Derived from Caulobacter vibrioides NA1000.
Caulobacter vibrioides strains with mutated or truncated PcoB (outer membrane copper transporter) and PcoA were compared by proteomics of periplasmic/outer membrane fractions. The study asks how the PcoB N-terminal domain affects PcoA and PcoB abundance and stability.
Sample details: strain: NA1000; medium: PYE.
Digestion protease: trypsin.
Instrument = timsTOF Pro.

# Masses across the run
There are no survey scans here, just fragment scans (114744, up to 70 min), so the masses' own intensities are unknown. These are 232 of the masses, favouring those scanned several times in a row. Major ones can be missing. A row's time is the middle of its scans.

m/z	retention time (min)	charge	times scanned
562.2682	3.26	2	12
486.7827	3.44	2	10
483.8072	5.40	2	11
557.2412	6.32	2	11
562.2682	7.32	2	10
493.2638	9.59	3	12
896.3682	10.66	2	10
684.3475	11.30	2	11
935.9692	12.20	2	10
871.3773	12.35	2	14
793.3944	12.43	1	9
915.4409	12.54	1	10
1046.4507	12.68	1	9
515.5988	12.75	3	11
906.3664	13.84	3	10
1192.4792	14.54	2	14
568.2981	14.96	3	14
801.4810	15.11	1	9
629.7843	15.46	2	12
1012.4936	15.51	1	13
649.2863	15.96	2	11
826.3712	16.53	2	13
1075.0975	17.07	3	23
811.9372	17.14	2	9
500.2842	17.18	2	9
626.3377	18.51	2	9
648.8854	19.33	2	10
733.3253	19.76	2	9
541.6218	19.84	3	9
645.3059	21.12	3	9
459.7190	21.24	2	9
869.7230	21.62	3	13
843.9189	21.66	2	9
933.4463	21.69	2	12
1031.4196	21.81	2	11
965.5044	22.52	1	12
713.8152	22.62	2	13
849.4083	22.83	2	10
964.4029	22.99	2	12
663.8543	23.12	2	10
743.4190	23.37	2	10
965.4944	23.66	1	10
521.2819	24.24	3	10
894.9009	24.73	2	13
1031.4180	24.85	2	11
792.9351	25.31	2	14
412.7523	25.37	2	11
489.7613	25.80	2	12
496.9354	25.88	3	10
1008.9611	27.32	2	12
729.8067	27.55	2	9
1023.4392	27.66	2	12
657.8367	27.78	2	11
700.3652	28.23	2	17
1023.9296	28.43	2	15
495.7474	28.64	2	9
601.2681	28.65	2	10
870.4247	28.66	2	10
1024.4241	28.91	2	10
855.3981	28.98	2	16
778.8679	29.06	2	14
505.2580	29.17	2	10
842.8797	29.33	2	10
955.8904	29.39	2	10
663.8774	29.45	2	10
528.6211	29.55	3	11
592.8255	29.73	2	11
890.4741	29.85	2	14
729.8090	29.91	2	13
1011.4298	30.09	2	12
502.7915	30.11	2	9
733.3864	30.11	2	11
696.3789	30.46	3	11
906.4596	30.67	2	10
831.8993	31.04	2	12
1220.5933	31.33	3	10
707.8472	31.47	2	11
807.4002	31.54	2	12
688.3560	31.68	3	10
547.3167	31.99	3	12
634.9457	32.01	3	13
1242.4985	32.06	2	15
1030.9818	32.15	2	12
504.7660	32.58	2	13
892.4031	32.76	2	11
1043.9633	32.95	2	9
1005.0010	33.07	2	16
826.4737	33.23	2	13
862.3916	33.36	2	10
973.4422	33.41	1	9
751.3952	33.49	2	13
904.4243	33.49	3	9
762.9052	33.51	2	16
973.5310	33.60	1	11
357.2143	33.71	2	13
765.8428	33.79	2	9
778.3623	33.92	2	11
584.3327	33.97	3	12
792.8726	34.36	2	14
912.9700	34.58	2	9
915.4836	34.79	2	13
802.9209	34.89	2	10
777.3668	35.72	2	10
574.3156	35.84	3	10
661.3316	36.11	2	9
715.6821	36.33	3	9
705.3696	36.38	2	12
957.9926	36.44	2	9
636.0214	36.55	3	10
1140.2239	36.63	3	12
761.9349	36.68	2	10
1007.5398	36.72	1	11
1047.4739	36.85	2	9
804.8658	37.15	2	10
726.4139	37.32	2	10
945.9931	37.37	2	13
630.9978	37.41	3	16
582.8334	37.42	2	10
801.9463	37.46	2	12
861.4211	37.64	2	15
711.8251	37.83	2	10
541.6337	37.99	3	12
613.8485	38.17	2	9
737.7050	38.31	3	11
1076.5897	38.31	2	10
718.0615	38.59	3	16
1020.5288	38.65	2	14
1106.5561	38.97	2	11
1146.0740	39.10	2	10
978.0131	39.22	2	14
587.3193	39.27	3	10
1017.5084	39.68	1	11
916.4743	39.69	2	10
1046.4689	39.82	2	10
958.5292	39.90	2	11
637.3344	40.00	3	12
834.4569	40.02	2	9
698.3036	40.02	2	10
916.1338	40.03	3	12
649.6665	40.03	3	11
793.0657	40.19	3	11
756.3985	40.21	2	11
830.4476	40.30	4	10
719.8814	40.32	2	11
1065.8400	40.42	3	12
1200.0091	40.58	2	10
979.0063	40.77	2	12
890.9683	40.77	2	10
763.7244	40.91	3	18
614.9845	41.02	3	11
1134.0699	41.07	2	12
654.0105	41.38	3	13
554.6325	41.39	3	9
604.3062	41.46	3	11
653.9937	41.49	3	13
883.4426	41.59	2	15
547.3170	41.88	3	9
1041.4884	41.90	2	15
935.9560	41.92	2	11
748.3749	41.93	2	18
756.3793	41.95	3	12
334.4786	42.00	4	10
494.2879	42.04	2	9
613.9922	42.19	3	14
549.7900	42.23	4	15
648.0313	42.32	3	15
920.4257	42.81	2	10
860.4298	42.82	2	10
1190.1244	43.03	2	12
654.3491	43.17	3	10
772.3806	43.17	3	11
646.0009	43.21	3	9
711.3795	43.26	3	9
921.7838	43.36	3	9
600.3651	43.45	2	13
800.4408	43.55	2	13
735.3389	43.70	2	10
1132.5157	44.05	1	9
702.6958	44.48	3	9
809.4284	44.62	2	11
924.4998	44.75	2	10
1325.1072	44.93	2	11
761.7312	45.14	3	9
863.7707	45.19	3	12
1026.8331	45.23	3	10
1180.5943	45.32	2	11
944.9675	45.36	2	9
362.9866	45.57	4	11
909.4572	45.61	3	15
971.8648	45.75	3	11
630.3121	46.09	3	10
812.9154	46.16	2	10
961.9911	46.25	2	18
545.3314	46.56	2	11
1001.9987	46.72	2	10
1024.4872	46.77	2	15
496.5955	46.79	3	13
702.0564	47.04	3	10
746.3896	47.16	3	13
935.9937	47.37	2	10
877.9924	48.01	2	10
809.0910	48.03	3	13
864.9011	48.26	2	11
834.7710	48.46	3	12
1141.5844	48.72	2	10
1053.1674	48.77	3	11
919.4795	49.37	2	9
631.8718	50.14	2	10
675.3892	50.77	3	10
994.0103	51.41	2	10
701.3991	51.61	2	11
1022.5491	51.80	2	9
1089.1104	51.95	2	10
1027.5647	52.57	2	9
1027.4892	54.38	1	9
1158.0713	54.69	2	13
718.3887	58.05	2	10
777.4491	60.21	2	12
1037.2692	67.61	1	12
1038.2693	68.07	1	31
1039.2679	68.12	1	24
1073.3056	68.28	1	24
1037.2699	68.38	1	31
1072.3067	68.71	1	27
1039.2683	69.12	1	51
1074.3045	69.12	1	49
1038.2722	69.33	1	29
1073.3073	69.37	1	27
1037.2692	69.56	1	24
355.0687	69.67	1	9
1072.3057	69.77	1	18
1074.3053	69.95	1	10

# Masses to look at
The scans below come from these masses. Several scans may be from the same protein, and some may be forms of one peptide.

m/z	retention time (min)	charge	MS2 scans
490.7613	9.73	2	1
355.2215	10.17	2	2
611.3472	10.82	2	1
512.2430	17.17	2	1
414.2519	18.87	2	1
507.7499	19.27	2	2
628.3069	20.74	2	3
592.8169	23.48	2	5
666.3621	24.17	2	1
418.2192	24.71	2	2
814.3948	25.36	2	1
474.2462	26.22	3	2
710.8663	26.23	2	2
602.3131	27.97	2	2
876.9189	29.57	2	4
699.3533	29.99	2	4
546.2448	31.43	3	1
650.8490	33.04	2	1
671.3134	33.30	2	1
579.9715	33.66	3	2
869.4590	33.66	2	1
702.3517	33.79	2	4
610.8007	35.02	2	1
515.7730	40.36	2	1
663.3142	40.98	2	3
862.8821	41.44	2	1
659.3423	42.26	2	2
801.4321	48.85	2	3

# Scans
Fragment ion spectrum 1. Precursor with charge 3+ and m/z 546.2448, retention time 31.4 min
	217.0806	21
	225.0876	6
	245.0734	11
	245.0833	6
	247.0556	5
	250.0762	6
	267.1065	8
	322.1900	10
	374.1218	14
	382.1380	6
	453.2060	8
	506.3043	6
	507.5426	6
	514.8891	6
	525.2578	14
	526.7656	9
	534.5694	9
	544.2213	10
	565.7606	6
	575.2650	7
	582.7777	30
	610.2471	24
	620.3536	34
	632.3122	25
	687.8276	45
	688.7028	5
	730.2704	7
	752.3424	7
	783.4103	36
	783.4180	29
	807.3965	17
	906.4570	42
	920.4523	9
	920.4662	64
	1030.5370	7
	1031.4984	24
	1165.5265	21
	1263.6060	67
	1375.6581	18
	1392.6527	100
Best candidate: DEEVDEHYNAIFR, probability 0.99
Source protein: Phosphate-specific transport system accessory protein PhoU homolog (phoU, B8GYG5)
Identified fragments:
- 322.1900: y2
- 506.3043: y4
- 620.3536: y5
- 783.4180: y6
- 920.4662: y7
- 525.2578: y8++
- 582.7777: y9++
- 1263.6060: y10
- 632.3122: y10++
- 1392.6527: y11
- 245.0734: b2
- 374.1218: b3
- 1031.4984: y8-H2O
- 687.8276: y11-H2O++
- 752.3424: y12-H2O++
- 217.0806: a2
- 267.1065: internal EH
- 382.1380: internal DEH

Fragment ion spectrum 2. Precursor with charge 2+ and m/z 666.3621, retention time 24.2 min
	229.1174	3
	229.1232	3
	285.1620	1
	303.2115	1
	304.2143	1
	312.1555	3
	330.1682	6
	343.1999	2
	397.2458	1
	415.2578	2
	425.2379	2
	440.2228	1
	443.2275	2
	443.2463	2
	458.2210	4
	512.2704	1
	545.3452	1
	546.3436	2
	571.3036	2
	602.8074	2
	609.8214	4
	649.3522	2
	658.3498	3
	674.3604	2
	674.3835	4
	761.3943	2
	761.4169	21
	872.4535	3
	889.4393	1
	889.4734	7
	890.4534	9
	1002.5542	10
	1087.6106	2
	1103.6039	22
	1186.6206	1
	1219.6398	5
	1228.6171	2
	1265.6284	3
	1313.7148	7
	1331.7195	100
Best candidate: LDTLQSEIERK, probability 0.99
Source protein: Phosphate-specific transport system accessory protein PhoU homolog (phoU, B8GYG5)
Identified fragments:
- 303.2115: y2
- 545.3452: y4
- 674.3835: y5
- 761.4169: y6
- 889.4734: y7
- 1002.5542: y8
- 1103.6039: y9
- 609.8214: y10++
- 229.1174: b2
- 330.1682: b3
- 443.2463: b4
- 571.3036: b5
- 658.3498: b6
- 872.4535: y7-NH3
- 312.1555: b3-H2O
- 425.2379: b4-H2O
- 415.2578: a4
- 1331.7195: prec
- 343.1999: internal TLQ
- 458.2210: internal DTLQ

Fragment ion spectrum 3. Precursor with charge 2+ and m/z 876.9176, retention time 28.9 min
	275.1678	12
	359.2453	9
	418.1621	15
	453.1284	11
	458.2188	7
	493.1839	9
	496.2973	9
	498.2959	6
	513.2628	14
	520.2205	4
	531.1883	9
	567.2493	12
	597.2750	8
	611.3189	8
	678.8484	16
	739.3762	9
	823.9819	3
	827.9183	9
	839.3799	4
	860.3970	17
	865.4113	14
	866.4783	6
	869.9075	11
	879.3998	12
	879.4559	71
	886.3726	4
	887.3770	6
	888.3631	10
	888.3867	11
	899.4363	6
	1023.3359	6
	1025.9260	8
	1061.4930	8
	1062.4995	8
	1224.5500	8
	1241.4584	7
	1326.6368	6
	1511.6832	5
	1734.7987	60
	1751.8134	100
Best candidate: QLDATYYDTADHALR, probability 0.90
Source protein: Triphosphate tunnel metalloenzyme family protein (CCNA_03637, A0A0H3CDM4)
Identified fragments:
- 359.2453: y3
- 496.2973: y4
- 611.3189: y5
- 1061.4930: y9
- 1224.5500: y10
- 1511.6832: y13
- 1062.4995: y9 isotope

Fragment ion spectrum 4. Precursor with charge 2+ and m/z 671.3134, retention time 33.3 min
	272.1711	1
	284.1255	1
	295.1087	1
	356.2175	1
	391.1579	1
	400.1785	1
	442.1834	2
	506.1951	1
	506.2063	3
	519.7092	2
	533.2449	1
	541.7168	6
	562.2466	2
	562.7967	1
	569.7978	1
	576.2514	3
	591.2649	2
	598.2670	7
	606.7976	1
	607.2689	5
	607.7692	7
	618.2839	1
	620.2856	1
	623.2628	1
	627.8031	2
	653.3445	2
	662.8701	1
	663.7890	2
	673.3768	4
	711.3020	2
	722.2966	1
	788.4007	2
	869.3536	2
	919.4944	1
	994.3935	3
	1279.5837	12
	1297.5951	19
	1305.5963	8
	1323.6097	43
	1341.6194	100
Best candidate: ELLTYMM(ox)GDPR, probability 0.75; alternatively ELLTYM(ox)MGDPR, probability 0.15
The doubt is over which residue is modified.
Source protein: Phosphate-specific transport system accessory protein PhoU homolog (phoU, B8GYG5)
Identified fragments under the best match:
- 272.1711: y2
- 591.2649: y5
- 722.2966: y6
- 606.7976: y10++
- 356.2175: b3
- 598.2670: y10-NH3++
- 1341.6194: prec

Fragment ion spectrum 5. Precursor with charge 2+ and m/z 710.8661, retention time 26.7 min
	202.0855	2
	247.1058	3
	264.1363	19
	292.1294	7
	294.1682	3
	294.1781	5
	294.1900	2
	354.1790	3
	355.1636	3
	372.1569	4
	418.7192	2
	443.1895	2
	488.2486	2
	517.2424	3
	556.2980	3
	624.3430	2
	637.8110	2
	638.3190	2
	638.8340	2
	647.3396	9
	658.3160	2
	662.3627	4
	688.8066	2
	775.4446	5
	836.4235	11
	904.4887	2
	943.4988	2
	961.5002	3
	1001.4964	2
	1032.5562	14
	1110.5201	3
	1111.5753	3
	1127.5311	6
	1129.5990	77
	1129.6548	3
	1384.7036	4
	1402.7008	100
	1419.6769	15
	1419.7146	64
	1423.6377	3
Best candidate: QYPAGEIRPDFK, probability 0.99
Source protein: Conserved hypothetical membrane protein (CCNA_03532, A0A0H3CDJ6)
Identified fragments:
- 294.1781: y2
- 662.3627: y5
- 775.4446: y6
- 904.4887: y7
- 961.5002: y8
- 1032.5562: y9
- 1129.5990: y10
- 292.1294: b2
- 517.2424: b5
- 637.8110: b11++
- 488.2486: y4-H2O
- 943.4988: y8-H2O
- 1111.5753: y10-H2O
- 556.2980: y10-H2O++
- 638.3190: y11-NH3++
- 372.1569: b3-NH3
- 443.1895: b4-NH3
- 1110.5201: b10-NH3
- 264.1363: a2
- 355.1636: internal PAGE
- 624.3430: internal PAGEIR

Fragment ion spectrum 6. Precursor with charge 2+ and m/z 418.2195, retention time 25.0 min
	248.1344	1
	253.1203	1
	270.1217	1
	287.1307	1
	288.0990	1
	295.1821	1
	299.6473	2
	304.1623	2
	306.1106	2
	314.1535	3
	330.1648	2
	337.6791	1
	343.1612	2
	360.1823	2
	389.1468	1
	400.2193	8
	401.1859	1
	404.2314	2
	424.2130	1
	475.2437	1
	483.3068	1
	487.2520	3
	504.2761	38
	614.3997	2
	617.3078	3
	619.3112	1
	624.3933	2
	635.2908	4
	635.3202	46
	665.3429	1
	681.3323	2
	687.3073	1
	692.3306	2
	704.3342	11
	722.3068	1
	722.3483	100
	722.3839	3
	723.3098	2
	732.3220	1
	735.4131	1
Best candidate: ISMSLER, probability 0.90
Source protein: Phosphate-specific transport system accessory protein PhoU homolog (phoU, B8GYG5)
Identified fragments:
- 304.1623: y2
- 504.2761: y4
- 635.3202: y5
- 722.3483: y6
- 287.1307: y2-NH3
- 400.2193: y3-NH3
- 487.2520: y4-NH3
- 617.3078: y5-H2O
- 704.3342: y6-H2O
- 314.1535: b3-H2O
- 401.1859: b4-H2O
- 288.0990: internal SMS-H2O
- 306.1106: internal SMS
- 330.1648: internal SLE

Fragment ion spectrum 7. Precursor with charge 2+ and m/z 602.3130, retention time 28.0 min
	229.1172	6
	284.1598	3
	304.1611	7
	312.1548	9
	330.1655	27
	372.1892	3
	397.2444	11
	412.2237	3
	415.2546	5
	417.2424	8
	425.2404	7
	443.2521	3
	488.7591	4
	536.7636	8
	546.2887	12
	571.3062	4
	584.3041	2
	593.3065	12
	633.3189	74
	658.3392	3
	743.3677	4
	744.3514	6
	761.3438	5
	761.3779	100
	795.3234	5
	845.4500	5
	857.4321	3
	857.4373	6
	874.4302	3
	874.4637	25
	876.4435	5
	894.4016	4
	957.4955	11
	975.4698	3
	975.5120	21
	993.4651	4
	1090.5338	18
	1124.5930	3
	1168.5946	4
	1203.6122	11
Relative to scan 2, this peptide measures about 128.10 Da lighter. The peaks in common include scan 2's b2, b3, b4, b5 and b6. Moved by the same mass: that scan's y4 to 417.2424 (y3 here), y5 to 546.2887 (y4 here), y6 to 633.3189 (y5 here), y7 to 761.3779 (y6 here), y8 to 874.4637 (y7 here).
Best candidate: LDTLQSEIER, probability 0.99
Source protein: Phosphate-specific transport system accessory protein PhoU homolog (phoU, B8GYG5)
Identified fragments:
- 304.1611: y2
- 417.2424: y3
- 546.2887: y4
- 633.3189: y5
- 761.3779: y6
- 874.4637: y7
- 975.5120: y8
- 1090.5338: y9
- 229.1172: b2
- 330.1655: b3
- 443.2521: b4
- 571.3062: b5
- 658.3392: b6
- 743.3677: y6-H2O
- 744.3514: y6-NH3
- 372.1892: y6-H2O++
- 857.4373: y7-NH3
- 957.4955: y8-H2O
- 536.7636: y9-H2O++
- 312.1548: b3-H2O
- 425.2404: b4-H2O
- 415.2546: a4
- 593.3065: prec-H2O++
- 1203.6122: prec

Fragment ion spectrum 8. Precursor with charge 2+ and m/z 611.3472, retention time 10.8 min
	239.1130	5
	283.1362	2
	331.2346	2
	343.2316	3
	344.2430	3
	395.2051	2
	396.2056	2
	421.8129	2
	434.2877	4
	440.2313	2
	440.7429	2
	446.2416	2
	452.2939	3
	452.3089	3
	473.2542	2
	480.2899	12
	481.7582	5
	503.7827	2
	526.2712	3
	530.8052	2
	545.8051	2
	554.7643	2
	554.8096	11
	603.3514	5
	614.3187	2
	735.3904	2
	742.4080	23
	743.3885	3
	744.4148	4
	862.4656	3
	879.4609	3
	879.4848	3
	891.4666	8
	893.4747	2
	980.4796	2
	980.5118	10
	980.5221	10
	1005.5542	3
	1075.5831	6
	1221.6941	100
Best candidate: LKTHPNAEIAK, probability 0.99
Source protein: Conserved hypothetical membrane protein (CCNA_03532, A0A0H3CDJ6)
Identified fragments:
- 331.2346: y3
- 742.4080: y7
- 879.4609: y8
- 440.2313: y8++
- 980.5118: y9
- 554.8096: y10++
- 343.2316: b3
- 480.2899: b4
- 891.4666: b8
- 446.2416: b8++
- 1075.5831: b10
- 481.7582: y9-H2O++
- 545.8051: y10-H2O++
- 744.4148: b7-H2O
- 452.2939: a4
- 1221.6941: prec

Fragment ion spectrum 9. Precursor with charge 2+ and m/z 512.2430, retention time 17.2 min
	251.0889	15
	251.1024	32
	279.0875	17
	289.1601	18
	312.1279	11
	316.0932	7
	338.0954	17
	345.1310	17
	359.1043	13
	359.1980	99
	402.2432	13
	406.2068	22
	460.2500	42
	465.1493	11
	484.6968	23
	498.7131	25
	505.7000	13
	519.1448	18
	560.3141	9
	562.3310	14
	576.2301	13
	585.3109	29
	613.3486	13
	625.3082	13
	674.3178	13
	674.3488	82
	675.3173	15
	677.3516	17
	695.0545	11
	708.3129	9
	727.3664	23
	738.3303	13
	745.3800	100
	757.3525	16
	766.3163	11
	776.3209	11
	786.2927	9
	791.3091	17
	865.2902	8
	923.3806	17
Best candidate: DYADVTPSR, probability 0.98
Source protein: Transglutaminase-like enzyme (CCNA_01672, A0A0H3C8M8)
Identified fragments:
- 359.1980: y3
- 460.2500: y4
- 674.3488: y6
- 745.3800: y7
- 727.3664: y7-H2O
- 251.1024: a2

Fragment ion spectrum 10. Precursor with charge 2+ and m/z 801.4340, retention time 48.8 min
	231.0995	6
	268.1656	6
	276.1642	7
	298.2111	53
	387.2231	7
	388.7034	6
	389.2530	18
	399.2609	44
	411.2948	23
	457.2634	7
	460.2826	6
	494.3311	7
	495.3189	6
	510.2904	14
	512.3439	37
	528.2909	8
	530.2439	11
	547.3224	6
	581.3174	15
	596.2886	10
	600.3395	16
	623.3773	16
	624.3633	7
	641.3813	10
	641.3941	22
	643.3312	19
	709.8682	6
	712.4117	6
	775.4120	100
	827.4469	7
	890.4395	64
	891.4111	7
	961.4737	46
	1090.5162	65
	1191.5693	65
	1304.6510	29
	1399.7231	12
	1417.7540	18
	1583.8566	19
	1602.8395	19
Best candidate: ALILTEADPMSALTR, probability 0.99
Source protein: Phosphate-specific transport system accessory protein PhoU homolog (phoU, B8GYG5)
Identified fragments:
- 276.1642: y2
- 389.2530: y3
- 460.2826: y4
- 547.3224: y5
- 775.4120: y7
- 890.4395: y8
- 961.4737: y9
- 1090.5162: y10
- 1191.5693: y11
- 596.2886: y11++
- 1304.6510: y12
- 1417.7540: y13
- 298.2111: b3
- 411.2948: b4
- 512.3439: b5
- 641.3813: b6
- 712.4117: b7
- 827.4469: b8
- 1399.7231: y13-H2O
- 494.3311: b5-H2O
- 623.3773: b6-H2O
- 457.2634: internal ILTE

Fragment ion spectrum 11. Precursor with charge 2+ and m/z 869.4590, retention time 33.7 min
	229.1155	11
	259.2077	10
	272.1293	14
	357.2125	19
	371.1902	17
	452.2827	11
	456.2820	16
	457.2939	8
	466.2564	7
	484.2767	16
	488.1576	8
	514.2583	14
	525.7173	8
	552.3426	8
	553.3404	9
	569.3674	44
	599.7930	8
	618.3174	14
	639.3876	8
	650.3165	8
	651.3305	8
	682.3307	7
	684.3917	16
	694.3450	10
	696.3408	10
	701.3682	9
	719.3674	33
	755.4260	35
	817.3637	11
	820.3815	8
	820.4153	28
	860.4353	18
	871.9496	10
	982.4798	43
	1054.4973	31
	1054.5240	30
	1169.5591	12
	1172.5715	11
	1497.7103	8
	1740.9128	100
Best candidate: LKDVLDAYTTSDLQR, probability 0.99
Source protein: Phosphate-specific transport system accessory protein PhoU homolog (phoU, B8GYG5)
Identified fragments:
- 618.3174: y5
- 719.3674: y6
- 820.4153: y7
- 1054.5240: y9
- 1169.5591: y10
- 357.2125: b3
- 456.2820: b4
- 569.3674: b5
- 684.3917: b6
- 755.4260: b7
- 514.2583: y4-NH3
- 701.3682: y6-H2O
- 552.3426: b5-NH3
- 860.4353: prec-H2O++

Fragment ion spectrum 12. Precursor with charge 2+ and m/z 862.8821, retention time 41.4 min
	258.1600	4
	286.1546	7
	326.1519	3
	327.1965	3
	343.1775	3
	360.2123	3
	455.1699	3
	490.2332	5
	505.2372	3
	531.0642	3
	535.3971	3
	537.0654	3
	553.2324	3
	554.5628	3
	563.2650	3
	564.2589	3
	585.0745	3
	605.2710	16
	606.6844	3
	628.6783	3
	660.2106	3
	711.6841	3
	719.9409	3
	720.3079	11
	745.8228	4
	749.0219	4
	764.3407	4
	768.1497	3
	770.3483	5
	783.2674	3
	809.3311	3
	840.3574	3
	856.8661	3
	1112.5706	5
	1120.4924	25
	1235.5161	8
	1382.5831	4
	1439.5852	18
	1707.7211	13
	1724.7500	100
Best candidate: WVGFDPTNNMMAGER, probability 0.90
Source protein: Transglutaminase-like enzyme (CCNA_01672, A0A0H3C8M8)
Identified fragments:
- 563.2650: y5
- 1120.4924: y10
- 1235.5161: y11
- 1382.5831: y12
- 1439.5852: y13
- 720.3079: y13++
- 286.1546: b2
- 343.1775: b3
- 605.2710: b5
- 258.1600: a2
- 1724.7500: prec

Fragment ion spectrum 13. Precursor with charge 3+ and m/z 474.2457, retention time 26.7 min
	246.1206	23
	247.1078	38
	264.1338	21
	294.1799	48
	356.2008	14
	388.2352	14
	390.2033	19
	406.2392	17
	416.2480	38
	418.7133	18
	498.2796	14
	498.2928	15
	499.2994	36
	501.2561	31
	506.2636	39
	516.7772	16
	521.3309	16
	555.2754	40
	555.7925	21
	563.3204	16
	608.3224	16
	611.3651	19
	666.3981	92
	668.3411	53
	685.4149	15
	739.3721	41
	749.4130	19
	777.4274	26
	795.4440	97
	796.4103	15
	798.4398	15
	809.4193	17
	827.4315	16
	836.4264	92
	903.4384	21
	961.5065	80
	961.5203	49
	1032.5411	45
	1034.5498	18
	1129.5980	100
The same neutral mass as scan 5, at another charge and at about the same time. Shared peaks include scan 5's y2, y8, y9 and y10.
Best candidate: QYPAGEIRPDFK, probability 0.90
Source protein: Conserved hypothetical membrane protein (CCNA_03532, A0A0H3CDJ6)
Identified fragments:
- 294.1799: y2
- 506.2636: y4
- 961.5065: y8
- 1032.5411: y9
- 516.7772: y9++
- 1129.5980: y10
- 555.2754: b10-H2O++
- 264.1338: a2

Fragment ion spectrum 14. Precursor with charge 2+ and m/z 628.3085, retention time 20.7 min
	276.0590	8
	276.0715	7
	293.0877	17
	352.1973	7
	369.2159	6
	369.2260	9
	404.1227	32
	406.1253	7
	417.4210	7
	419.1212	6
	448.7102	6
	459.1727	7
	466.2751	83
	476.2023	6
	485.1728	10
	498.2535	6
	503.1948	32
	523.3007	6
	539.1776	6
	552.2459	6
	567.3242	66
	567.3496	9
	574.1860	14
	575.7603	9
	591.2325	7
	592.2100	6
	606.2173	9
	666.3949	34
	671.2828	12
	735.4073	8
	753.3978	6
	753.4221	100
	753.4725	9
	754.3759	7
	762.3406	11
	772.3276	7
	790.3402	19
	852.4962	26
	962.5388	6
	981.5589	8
Best candidate: DC(cam)QVSVTPPPR, probability 0.99
Source protein: Conserved hypothetical membrane protein (CCNA_03532, A0A0H3CDJ6)
Identified fragments:
- 369.2260: y3
- 466.2751: y4
- 567.3242: y5
- 666.3949: y6
- 753.4221: y7
- 852.4962: y8
- 404.1227: b3
- 503.1948: b4
- 790.3402: b7
- 352.1973: y3-NH3
- 735.4073: y7-H2O
- 962.5388: y9-H2O
- 485.1728: b4-H2O
- 671.2828: b6-H2O
- 772.3276: b7-H2O
- 762.3406: a7

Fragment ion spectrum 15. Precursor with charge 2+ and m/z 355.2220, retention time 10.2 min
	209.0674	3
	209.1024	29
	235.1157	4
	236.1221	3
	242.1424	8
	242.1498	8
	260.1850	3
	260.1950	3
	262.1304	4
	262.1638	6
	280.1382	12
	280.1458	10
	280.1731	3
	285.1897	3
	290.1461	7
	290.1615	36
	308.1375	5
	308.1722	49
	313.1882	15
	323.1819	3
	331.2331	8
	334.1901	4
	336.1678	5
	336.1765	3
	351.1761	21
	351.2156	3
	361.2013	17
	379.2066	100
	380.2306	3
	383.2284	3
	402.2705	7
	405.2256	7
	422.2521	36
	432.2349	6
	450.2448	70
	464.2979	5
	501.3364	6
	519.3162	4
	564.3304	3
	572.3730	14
Best candidate: HAVAALK, probability 0.99
Source protein: Phosphate-specific transport system accessory protein PhoU homolog (phoU, B8GYG5)
Identified fragments:
- 260.1950: y2
- 331.2331: y3
- 402.2705: y4
- 501.3364: y5
- 572.3730: y6
- 209.1024: b2
- 308.1722: b3
- 379.2066: b4
- 450.2448: b5
- 290.1615: b3-H2O
- 361.2013: b4-H2O
- 432.2349: b5-H2O
- 280.1731: a3
- 422.2521: a5
- 242.1498: internal AVA
- 313.1882: internal AVAA

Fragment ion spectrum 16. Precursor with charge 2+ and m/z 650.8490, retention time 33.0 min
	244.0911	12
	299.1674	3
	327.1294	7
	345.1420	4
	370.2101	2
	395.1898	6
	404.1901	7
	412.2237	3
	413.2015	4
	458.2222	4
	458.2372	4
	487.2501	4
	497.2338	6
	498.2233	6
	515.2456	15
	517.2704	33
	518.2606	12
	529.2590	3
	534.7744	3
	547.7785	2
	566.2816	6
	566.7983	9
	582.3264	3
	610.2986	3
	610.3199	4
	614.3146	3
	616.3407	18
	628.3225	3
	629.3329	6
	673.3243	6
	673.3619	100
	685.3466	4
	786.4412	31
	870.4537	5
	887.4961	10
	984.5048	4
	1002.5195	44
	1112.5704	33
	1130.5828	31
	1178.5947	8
Best candidate: AVQDTLGVLNDR, probability 0.99
Source protein: Triphosphate tunnel metalloenzyme family protein (CCNA_03637, A0A0H3CDM4)
Identified fragments:
- 404.1901: y3
- 517.2704: y4
- 616.3407: y5
- 673.3619: y6
- 786.4412: y7
- 887.4961: y8
- 1002.5195: y9
- 1130.5828: y10
- 299.1674: b3
- 515.2456: b5
- 628.3225: b6
- 685.3466: b7
- 870.4537: y8-NH3
- 984.5048: y9-H2O
- 1112.5704: y10-H2O
- 497.2338: b5-H2O
- 498.2233: b5-NH3
- 610.3199: b6-H2O
- 487.2501: a5
- 244.0911: internal QD
- 327.1294: internal QDT-H2O
- 345.1420: internal QDT
- 458.2222: internal QDTL

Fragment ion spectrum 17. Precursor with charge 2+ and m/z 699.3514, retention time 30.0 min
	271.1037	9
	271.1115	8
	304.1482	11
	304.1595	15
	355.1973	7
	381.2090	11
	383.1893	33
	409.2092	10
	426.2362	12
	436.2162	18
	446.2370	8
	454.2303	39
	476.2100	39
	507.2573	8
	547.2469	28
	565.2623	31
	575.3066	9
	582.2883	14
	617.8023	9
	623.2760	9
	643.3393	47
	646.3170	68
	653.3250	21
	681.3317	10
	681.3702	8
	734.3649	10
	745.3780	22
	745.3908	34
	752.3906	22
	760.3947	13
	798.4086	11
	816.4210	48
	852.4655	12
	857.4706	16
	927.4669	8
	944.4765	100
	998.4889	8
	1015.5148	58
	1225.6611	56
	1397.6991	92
Best candidate: DGPLAQAVVAGDER, probability 0.99
Source protein: Phosphate-specific transport system accessory protein PhoU homolog (phoU, B8GYG5)
Identified fragments:
- 304.1595: y2
- 476.2100: y4
- 547.2469: y5
- 646.3170: y6
- 745.3780: y7
- 816.4210: y8
- 944.4765: y9
- 1015.5148: y10
- 1225.6611: y12
- 383.1893: b4
- 454.2303: b5
- 582.2883: b6
- 653.3250: b7
- 752.3906: b8
- 798.4086: y8-H2O
- 927.4669: y9-NH3
- 998.4889: y10-NH3
- 436.2162: b5-H2O
- 565.2623: b6-NH3
- 355.1973: a4
- 426.2362: a5
- 1397.6991: prec

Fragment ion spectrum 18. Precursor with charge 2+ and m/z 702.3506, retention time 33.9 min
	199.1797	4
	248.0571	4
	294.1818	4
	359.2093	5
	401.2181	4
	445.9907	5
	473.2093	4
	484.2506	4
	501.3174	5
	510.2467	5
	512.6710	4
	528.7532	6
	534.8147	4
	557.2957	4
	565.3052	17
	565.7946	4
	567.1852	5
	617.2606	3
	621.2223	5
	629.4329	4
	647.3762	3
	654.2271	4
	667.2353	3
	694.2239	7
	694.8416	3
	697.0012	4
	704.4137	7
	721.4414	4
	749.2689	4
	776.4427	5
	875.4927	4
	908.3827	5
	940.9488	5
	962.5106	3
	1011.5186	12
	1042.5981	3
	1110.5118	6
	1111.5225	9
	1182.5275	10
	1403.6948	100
Best candidate: (pyro)-QYPAGEIRPDFK, probability 0.60
Source protein: Conserved hypothetical membrane protein (CCNA_03532, A0A0H3CDJ6), if the peptide is right
Identified fragments:
- 294.1818: y2
- 565.3052: y10++
- 1110.5118: b10
- 1403.6948: prec

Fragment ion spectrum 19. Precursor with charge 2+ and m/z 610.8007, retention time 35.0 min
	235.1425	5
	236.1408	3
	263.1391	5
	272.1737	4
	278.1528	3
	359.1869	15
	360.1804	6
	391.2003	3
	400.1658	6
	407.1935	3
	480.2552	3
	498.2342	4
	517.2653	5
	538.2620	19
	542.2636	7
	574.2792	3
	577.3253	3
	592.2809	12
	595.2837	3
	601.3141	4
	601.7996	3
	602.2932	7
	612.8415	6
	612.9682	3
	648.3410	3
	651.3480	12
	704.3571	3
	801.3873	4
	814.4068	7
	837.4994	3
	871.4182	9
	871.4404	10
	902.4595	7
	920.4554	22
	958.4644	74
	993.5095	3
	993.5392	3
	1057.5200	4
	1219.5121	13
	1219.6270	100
Best candidate: YVSGYLFTDR, probability 0.99
Source protein: Transglutaminase-like enzyme (CCNA_01672, A0A0H3C8M8)
Identified fragments:
- 538.2620: y4
- 651.3480: y5
- 814.4068: y6
- 871.4404: y7
- 958.4644: y8
- 263.1391: b2
- 407.1935: b4
- 235.1425: a2
- 601.7996: prec-H2O++
- 602.2932: prec-NH3++

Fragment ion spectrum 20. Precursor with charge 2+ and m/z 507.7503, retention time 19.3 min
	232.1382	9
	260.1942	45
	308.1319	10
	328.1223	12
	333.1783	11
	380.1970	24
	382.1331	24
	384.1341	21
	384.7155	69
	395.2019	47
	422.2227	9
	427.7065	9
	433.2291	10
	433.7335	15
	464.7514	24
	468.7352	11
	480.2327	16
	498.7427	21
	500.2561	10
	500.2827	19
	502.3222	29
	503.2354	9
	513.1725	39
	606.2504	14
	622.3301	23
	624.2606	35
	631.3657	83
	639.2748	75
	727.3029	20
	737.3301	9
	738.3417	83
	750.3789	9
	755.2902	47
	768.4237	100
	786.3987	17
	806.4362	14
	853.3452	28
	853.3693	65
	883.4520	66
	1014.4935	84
Best candidate: MDHEIELK, probability 0.99
Source protein: Triphosphate tunnel metalloenzyme family protein (CCNA_03637, A0A0H3CDM4)
Identified fragments:
- 260.1942: y2
- 502.3222: y4
- 631.3657: y5
- 768.4237: y6
- 384.7155: y6++
- 883.4520: y7
- 384.1341: b3
- 513.1725: b4
- 433.2291: y7-H2O++
- 498.7427: prec-H2O++
- 1014.4935: prec
- 382.1331: internal DHE

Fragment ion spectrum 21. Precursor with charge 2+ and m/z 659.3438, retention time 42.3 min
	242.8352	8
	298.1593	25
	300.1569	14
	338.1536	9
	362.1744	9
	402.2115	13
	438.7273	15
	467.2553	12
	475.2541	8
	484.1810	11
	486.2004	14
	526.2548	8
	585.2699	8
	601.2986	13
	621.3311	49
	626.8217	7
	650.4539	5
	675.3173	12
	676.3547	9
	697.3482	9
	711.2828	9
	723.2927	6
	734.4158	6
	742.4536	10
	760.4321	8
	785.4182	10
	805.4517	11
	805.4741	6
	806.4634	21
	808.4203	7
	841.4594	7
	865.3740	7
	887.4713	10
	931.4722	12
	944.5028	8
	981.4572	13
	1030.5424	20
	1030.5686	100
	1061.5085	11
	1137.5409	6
Best candidate: TGEPQALFDLAR, probability 0.90
Source protein: Triphosphate tunnel metalloenzyme family protein (CCNA_03637, A0A0H3CDM4)
Identified fragments:
- 621.3311: y5
- 734.4158: y6
- 805.4517: y7
- 467.2553: y8++
- 1030.5686: y9
- 697.3482: b7

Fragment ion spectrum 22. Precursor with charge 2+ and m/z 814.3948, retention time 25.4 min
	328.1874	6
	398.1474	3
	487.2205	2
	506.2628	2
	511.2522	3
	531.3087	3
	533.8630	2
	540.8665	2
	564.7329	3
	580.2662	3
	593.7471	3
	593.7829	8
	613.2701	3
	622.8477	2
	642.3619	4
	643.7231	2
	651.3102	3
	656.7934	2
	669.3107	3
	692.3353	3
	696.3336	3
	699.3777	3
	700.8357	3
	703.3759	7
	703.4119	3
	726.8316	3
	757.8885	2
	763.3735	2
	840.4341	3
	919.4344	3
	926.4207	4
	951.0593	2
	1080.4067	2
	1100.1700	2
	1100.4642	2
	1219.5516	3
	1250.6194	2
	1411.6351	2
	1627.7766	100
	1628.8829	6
Best candidate: DLVNSC(cam)VHGDATLAR, probability 0.90
Source protein: Triphosphate tunnel metalloenzyme family protein (CCNA_03637, A0A0H3CDM4)
Identified fragments:
- 703.3759: y7
- 840.4341: y8
- 593.7829: y11++
- 328.1874: b3
- 511.2522: b5-H2O
- 1627.7766: prec

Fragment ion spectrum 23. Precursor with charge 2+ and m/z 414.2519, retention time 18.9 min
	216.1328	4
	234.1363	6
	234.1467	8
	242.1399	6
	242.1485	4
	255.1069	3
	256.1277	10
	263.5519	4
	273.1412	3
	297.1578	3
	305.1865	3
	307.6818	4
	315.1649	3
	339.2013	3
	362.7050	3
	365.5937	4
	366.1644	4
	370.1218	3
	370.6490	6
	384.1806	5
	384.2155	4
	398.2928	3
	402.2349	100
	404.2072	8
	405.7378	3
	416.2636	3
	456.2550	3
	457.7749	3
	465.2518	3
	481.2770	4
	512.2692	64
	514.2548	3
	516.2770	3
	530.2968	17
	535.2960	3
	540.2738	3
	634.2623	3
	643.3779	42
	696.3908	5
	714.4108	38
Best candidate: LALQPASK, probability 0.99
Source protein: Conserved hypothetical membrane protein (CCNA_03532, A0A0H3CDJ6)
Identified fragments:
- 234.1467: y2
- 305.1865: y3
- 402.2349: y4
- 530.2968: y5
- 643.3779: y6
- 714.4108: y7
- 216.1328: y2-H2O
- 696.3908: y7-H2O
- 405.7378: prec-NH3++
- 242.1485: internal LQ
- 256.1277: internal PAS
- 297.1578: internal QPA
- 339.2013: internal LQP

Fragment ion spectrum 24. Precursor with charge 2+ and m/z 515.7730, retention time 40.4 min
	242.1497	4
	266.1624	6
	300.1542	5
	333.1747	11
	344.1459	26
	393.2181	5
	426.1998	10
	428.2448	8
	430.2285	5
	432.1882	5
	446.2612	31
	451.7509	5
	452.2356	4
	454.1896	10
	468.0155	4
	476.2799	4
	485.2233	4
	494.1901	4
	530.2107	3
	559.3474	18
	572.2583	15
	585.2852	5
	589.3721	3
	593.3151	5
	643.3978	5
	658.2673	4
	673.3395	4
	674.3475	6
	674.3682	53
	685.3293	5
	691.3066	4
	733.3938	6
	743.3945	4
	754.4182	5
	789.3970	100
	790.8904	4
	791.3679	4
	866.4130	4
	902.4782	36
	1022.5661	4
Best candidate: GALDDLLDAK, probability 0.99
Source protein: Triphosphate tunnel metalloenzyme family protein (CCNA_03637, A0A0H3CDM4)
Identified fragments:
- 333.1747: y3
- 446.2612: y4
- 559.3474: y5
- 674.3682: y6
- 789.3970: y7
- 902.4782: y8
- 451.7509: y8++
- 242.1497: b3
- 585.2852: b6
- 428.2448: y4-H2O
- 454.1896: b5-H2O
- 866.4130: b9-H2O
- 300.1542: internal ALD
- 344.1459: internal LDD

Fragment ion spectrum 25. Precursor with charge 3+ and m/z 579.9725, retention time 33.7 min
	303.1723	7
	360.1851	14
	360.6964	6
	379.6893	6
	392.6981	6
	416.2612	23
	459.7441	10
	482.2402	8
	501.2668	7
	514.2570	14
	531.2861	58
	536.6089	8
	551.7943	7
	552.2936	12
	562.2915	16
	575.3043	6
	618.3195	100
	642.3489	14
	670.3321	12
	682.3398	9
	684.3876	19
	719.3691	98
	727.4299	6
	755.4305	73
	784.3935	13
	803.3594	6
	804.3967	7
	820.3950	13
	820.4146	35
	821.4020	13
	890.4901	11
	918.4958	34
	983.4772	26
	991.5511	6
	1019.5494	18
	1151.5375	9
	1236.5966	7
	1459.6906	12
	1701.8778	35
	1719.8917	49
Same neutral mass as scan 11, in a different charge state and at about the same time. The peaks in common include that scan's b6, b7, y5, y6 and y7.
Best candidate: LKDVLDAYTTSDLQR, probability 0.99
Source protein: Phosphate-specific transport system accessory protein PhoU homolog (phoU, B8GYG5)
Identified fragments:
- 303.1723: y2
- 416.2612: y3
- 531.2861: y4
- 618.3195: y5
- 719.3691: y6
- 360.1851: y6++
- 820.4146: y7
- 983.4772: y8
- 684.3876: b6
- 755.4305: b7
- 918.4958: b8
- 459.7441: b8++
- 1019.5494: b9
- 514.2570: y4-NH3
- 1151.5375: y10-H2O
- 682.3398: y12-H2O++
- 804.3967: y14-NH3++
- 501.2668: b9-H2O++
- 551.7943: b10-H2O++
- 552.2936: b10-NH3++
- 727.4299: a7
- 991.5511: a9

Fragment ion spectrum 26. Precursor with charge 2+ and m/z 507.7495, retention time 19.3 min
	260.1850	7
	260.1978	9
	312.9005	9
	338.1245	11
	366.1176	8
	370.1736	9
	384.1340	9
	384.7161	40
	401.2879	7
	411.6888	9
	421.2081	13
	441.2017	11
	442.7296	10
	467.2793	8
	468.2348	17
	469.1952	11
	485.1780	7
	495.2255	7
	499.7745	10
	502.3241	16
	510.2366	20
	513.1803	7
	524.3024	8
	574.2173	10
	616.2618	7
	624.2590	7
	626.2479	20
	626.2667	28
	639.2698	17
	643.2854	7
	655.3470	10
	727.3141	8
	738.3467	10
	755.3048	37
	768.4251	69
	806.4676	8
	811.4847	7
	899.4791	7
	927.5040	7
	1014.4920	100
The same precursor as scan 20 and at about the same time. Recurring here: scan 20's b3, b4, y2, y4, y6 and y6++.
Best candidate: MDHEIELK, probability 0.95
Source protein: Triphosphate tunnel metalloenzyme family protein (CCNA_03637, A0A0H3CDM4)
Identified fragments:
- 260.1978: y2
- 502.3241: y4
- 768.4251: y6
- 384.7161: y6++
- 384.1340: b3
- 513.1803: b4
- 626.2667: b5
- 755.3048: b6
- 727.3141: a6
- 1014.4920: prec

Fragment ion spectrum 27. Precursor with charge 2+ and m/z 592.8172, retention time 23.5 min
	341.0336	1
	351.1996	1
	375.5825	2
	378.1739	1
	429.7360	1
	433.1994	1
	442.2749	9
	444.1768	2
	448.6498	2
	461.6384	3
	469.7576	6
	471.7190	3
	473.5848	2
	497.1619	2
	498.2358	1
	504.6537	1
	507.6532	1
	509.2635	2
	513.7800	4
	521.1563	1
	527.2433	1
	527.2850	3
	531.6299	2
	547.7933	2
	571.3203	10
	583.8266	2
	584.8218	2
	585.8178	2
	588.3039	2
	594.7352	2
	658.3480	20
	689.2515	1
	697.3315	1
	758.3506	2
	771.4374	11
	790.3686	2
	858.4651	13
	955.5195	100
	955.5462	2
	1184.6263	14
Best candidate: TGAPSLSEPVAR, probability 0.99
Source protein: Conserved hypothetical membrane protein (CCNA_03532, A0A0H3CDJ6)
Identified fragments:
- 442.2749: y4
- 571.3203: y5
- 658.3480: y6
- 771.4374: y7
- 858.4651: y8
- 429.7360: y8++
- 955.5195: y9
- 513.7800: y10++
- 527.2850: b6
- 509.2635: b6-H2O
- 1184.6263: prec

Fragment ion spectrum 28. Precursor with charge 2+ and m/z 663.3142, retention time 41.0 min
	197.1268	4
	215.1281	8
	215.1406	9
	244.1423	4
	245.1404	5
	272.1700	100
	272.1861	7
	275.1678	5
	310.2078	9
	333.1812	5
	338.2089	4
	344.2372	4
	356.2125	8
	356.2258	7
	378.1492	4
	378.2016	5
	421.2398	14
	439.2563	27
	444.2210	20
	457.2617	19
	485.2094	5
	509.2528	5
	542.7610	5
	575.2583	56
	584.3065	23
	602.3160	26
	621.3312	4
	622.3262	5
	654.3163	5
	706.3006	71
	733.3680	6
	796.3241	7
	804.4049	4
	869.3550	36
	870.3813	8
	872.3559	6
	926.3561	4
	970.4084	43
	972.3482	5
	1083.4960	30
Best candidate: ELLTYMMGDPR, probability 0.99
Source protein: Phosphate-specific transport system accessory protein PhoU homolog (phoU, B8GYG5)
Identified fragments:
- 272.1700: y2
- 444.2210: y4
- 575.2583: y5
- 706.3006: y6
- 869.3550: y7
- 970.4084: y8
- 1083.4960: y9
- 356.2125: b3
- 457.2617: b4
- 338.2089: b3-H2O
- 439.2563: b4-H2O
- 602.3160: b5-H2O
- 733.3680: b6-H2O
- 215.1406: a2
- 654.3163: prec-H2O++
- 378.2016: internal LTY

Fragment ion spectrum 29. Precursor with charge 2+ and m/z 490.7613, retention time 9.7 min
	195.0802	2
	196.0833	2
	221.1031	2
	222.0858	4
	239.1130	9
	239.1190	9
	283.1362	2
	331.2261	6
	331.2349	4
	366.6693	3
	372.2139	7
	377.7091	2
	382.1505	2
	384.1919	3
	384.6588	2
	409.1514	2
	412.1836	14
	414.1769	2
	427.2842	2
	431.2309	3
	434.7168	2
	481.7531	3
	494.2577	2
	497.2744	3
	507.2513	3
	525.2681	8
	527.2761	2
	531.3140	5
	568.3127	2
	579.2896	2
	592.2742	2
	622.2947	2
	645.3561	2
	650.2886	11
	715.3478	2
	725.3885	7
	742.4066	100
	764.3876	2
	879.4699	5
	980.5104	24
Against scan 8, the neutral mass is about 241.17 Da lighter. Recurring here: that scan's y3, y7 and y8. Moved by the same mass: scan 8's b4 to 239.1130 (b2 here), b8 to 650.2886 (b6 here).
Best candidate: THPNAEIAK, probability 0.99
Source protein: Conserved hypothetical membrane protein (CCNA_03532, A0A0H3CDJ6)
Identified fragments:
- 331.2349: y3
- 531.3140: y5
- 645.3561: y6
- 742.4066: y7
- 879.4699: y8
- 239.1130: b2
- 650.2886: b6
- 725.3885: y7-NH3
- 431.2309: y8-H2O++
- 221.1031: b2-H2O
- 622.2947: a6
- 481.7531: prec-H2O++
- 980.5104: prec
- 412.1836: internal PNAE
- 525.2681: internal PNAEI

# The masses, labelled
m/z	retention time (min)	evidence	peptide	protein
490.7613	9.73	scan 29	THPNAEIAK	Conserved hypothetical membrane protein (A0A0H3CDJ6)
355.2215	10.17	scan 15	HAVAALK	phoU
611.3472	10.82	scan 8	LKTHPNAEIAK	Conserved hypothetical membrane protein (A0A0H3CDJ6)
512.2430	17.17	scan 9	DYADVTPSR	Transglutaminase-like enzyme (A0A0H3C8M8)
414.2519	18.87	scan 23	LALQPASK	Conserved hypothetical membrane protein (A0A0H3CDJ6)
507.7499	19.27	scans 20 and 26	MDHEIELK	Triphosphate tunnel metalloenzyme family protein (A0A0H3CDM4)
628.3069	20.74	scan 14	DC(cam)QVSVTPPPR	Conserved hypothetical membrane protein (A0A0H3CDJ6)
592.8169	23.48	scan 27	TGAPSLSEPVAR	Conserved hypothetical membrane protein (A0A0H3CDJ6)
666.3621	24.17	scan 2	LDTLQSEIERK	phoU
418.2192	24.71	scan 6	ISMSLER	phoU
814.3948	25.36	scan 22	DLVNSC(cam)VHGDATLAR	Triphosphate tunnel metalloenzyme family protein (A0A0H3CDM4)
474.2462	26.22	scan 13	QYPAGEIRPDFK	Conserved hypothetical membrane protein (A0A0H3CDJ6)
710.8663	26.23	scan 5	QYPAGEIRPDFK	Conserved hypothetical membrane protein (A0A0H3CDJ6)
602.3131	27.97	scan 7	LDTLQSEIER	phoU
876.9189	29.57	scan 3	QLDATYYDTADHALR	Triphosphate tunnel metalloenzyme family protein (A0A0H3CDM4)
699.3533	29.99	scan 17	DGPLAQAVVAGDER	phoU
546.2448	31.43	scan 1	DEEVDEHYNAIFR	phoU
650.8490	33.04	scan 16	AVQDTLGVLNDR	Triphosphate tunnel metalloenzyme family protein (A0A0H3CDM4)
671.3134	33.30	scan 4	ELLTYMM(ox)GDPR (site uncertain)	phoU
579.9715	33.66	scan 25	LKDVLDAYTTSDLQR	phoU
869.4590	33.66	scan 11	LKDVLDAYTTSDLQR	phoU
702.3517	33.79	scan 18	(pyro)-QYPAGEIRPDFK (uncertain)	Conserved hypothetical membrane protein (A0A0H3CDJ6), if the peptide is right
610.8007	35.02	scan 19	YVSGYLFTDR	Transglutaminase-like enzyme (A0A0H3C8M8)
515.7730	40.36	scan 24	GALDDLLDAK	Triphosphate tunnel metalloenzyme family protein (A0A0H3CDM4)
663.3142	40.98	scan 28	ELLTYMMGDPR	phoU
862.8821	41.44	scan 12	WVGFDPTNNMMAGER	Transglutaminase-like enzyme (A0A0H3C8M8)
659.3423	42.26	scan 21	TGEPQALFDLAR	Triphosphate tunnel metalloenzyme family protein (A0A0H3CDM4)
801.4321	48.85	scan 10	ALILTEADPMSALTR	phoU

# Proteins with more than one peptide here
- Scans 1, 2, 4, 6, 7, 10, 11, 15, 17, 25 and 28: 9 peptides of Phosphate-specific transport system accessory protein PhoU homolog (phoU, B8GYG5). These scans cover residues 42-66, 83-96, 108-122, 135-149 and 157-180 of its 230 residues.
- Scans 3, 16, 20, 21, 22, 24 and 26: 6 peptides of Triphosphate tunnel metalloenzyme family protein (CCNA_03637, A0A0H3CDM4). These scans cover residues 19-26, 49-63, 173-184, 447-458, 463-477 and 497-506 of its 509 residues.
- Scans 5, 8, 13, 14, 23, 27 and 29: 6 peptides of Conserved hypothetical membrane protein (CCNA_03532, A0A0H3CDJ6). These scans cover residues 420-430, 442-453, 543-554 and 564-582 of its 582 residues. Scan 18 may belong here too.
- Scans 9, 12 and 19: 3 peptides of Transglutaminase-like enzyme (CCNA_01672, A0A0H3C8M8). These scans cover residues 201-210, 234-248 and 257-265 of its 325 residues.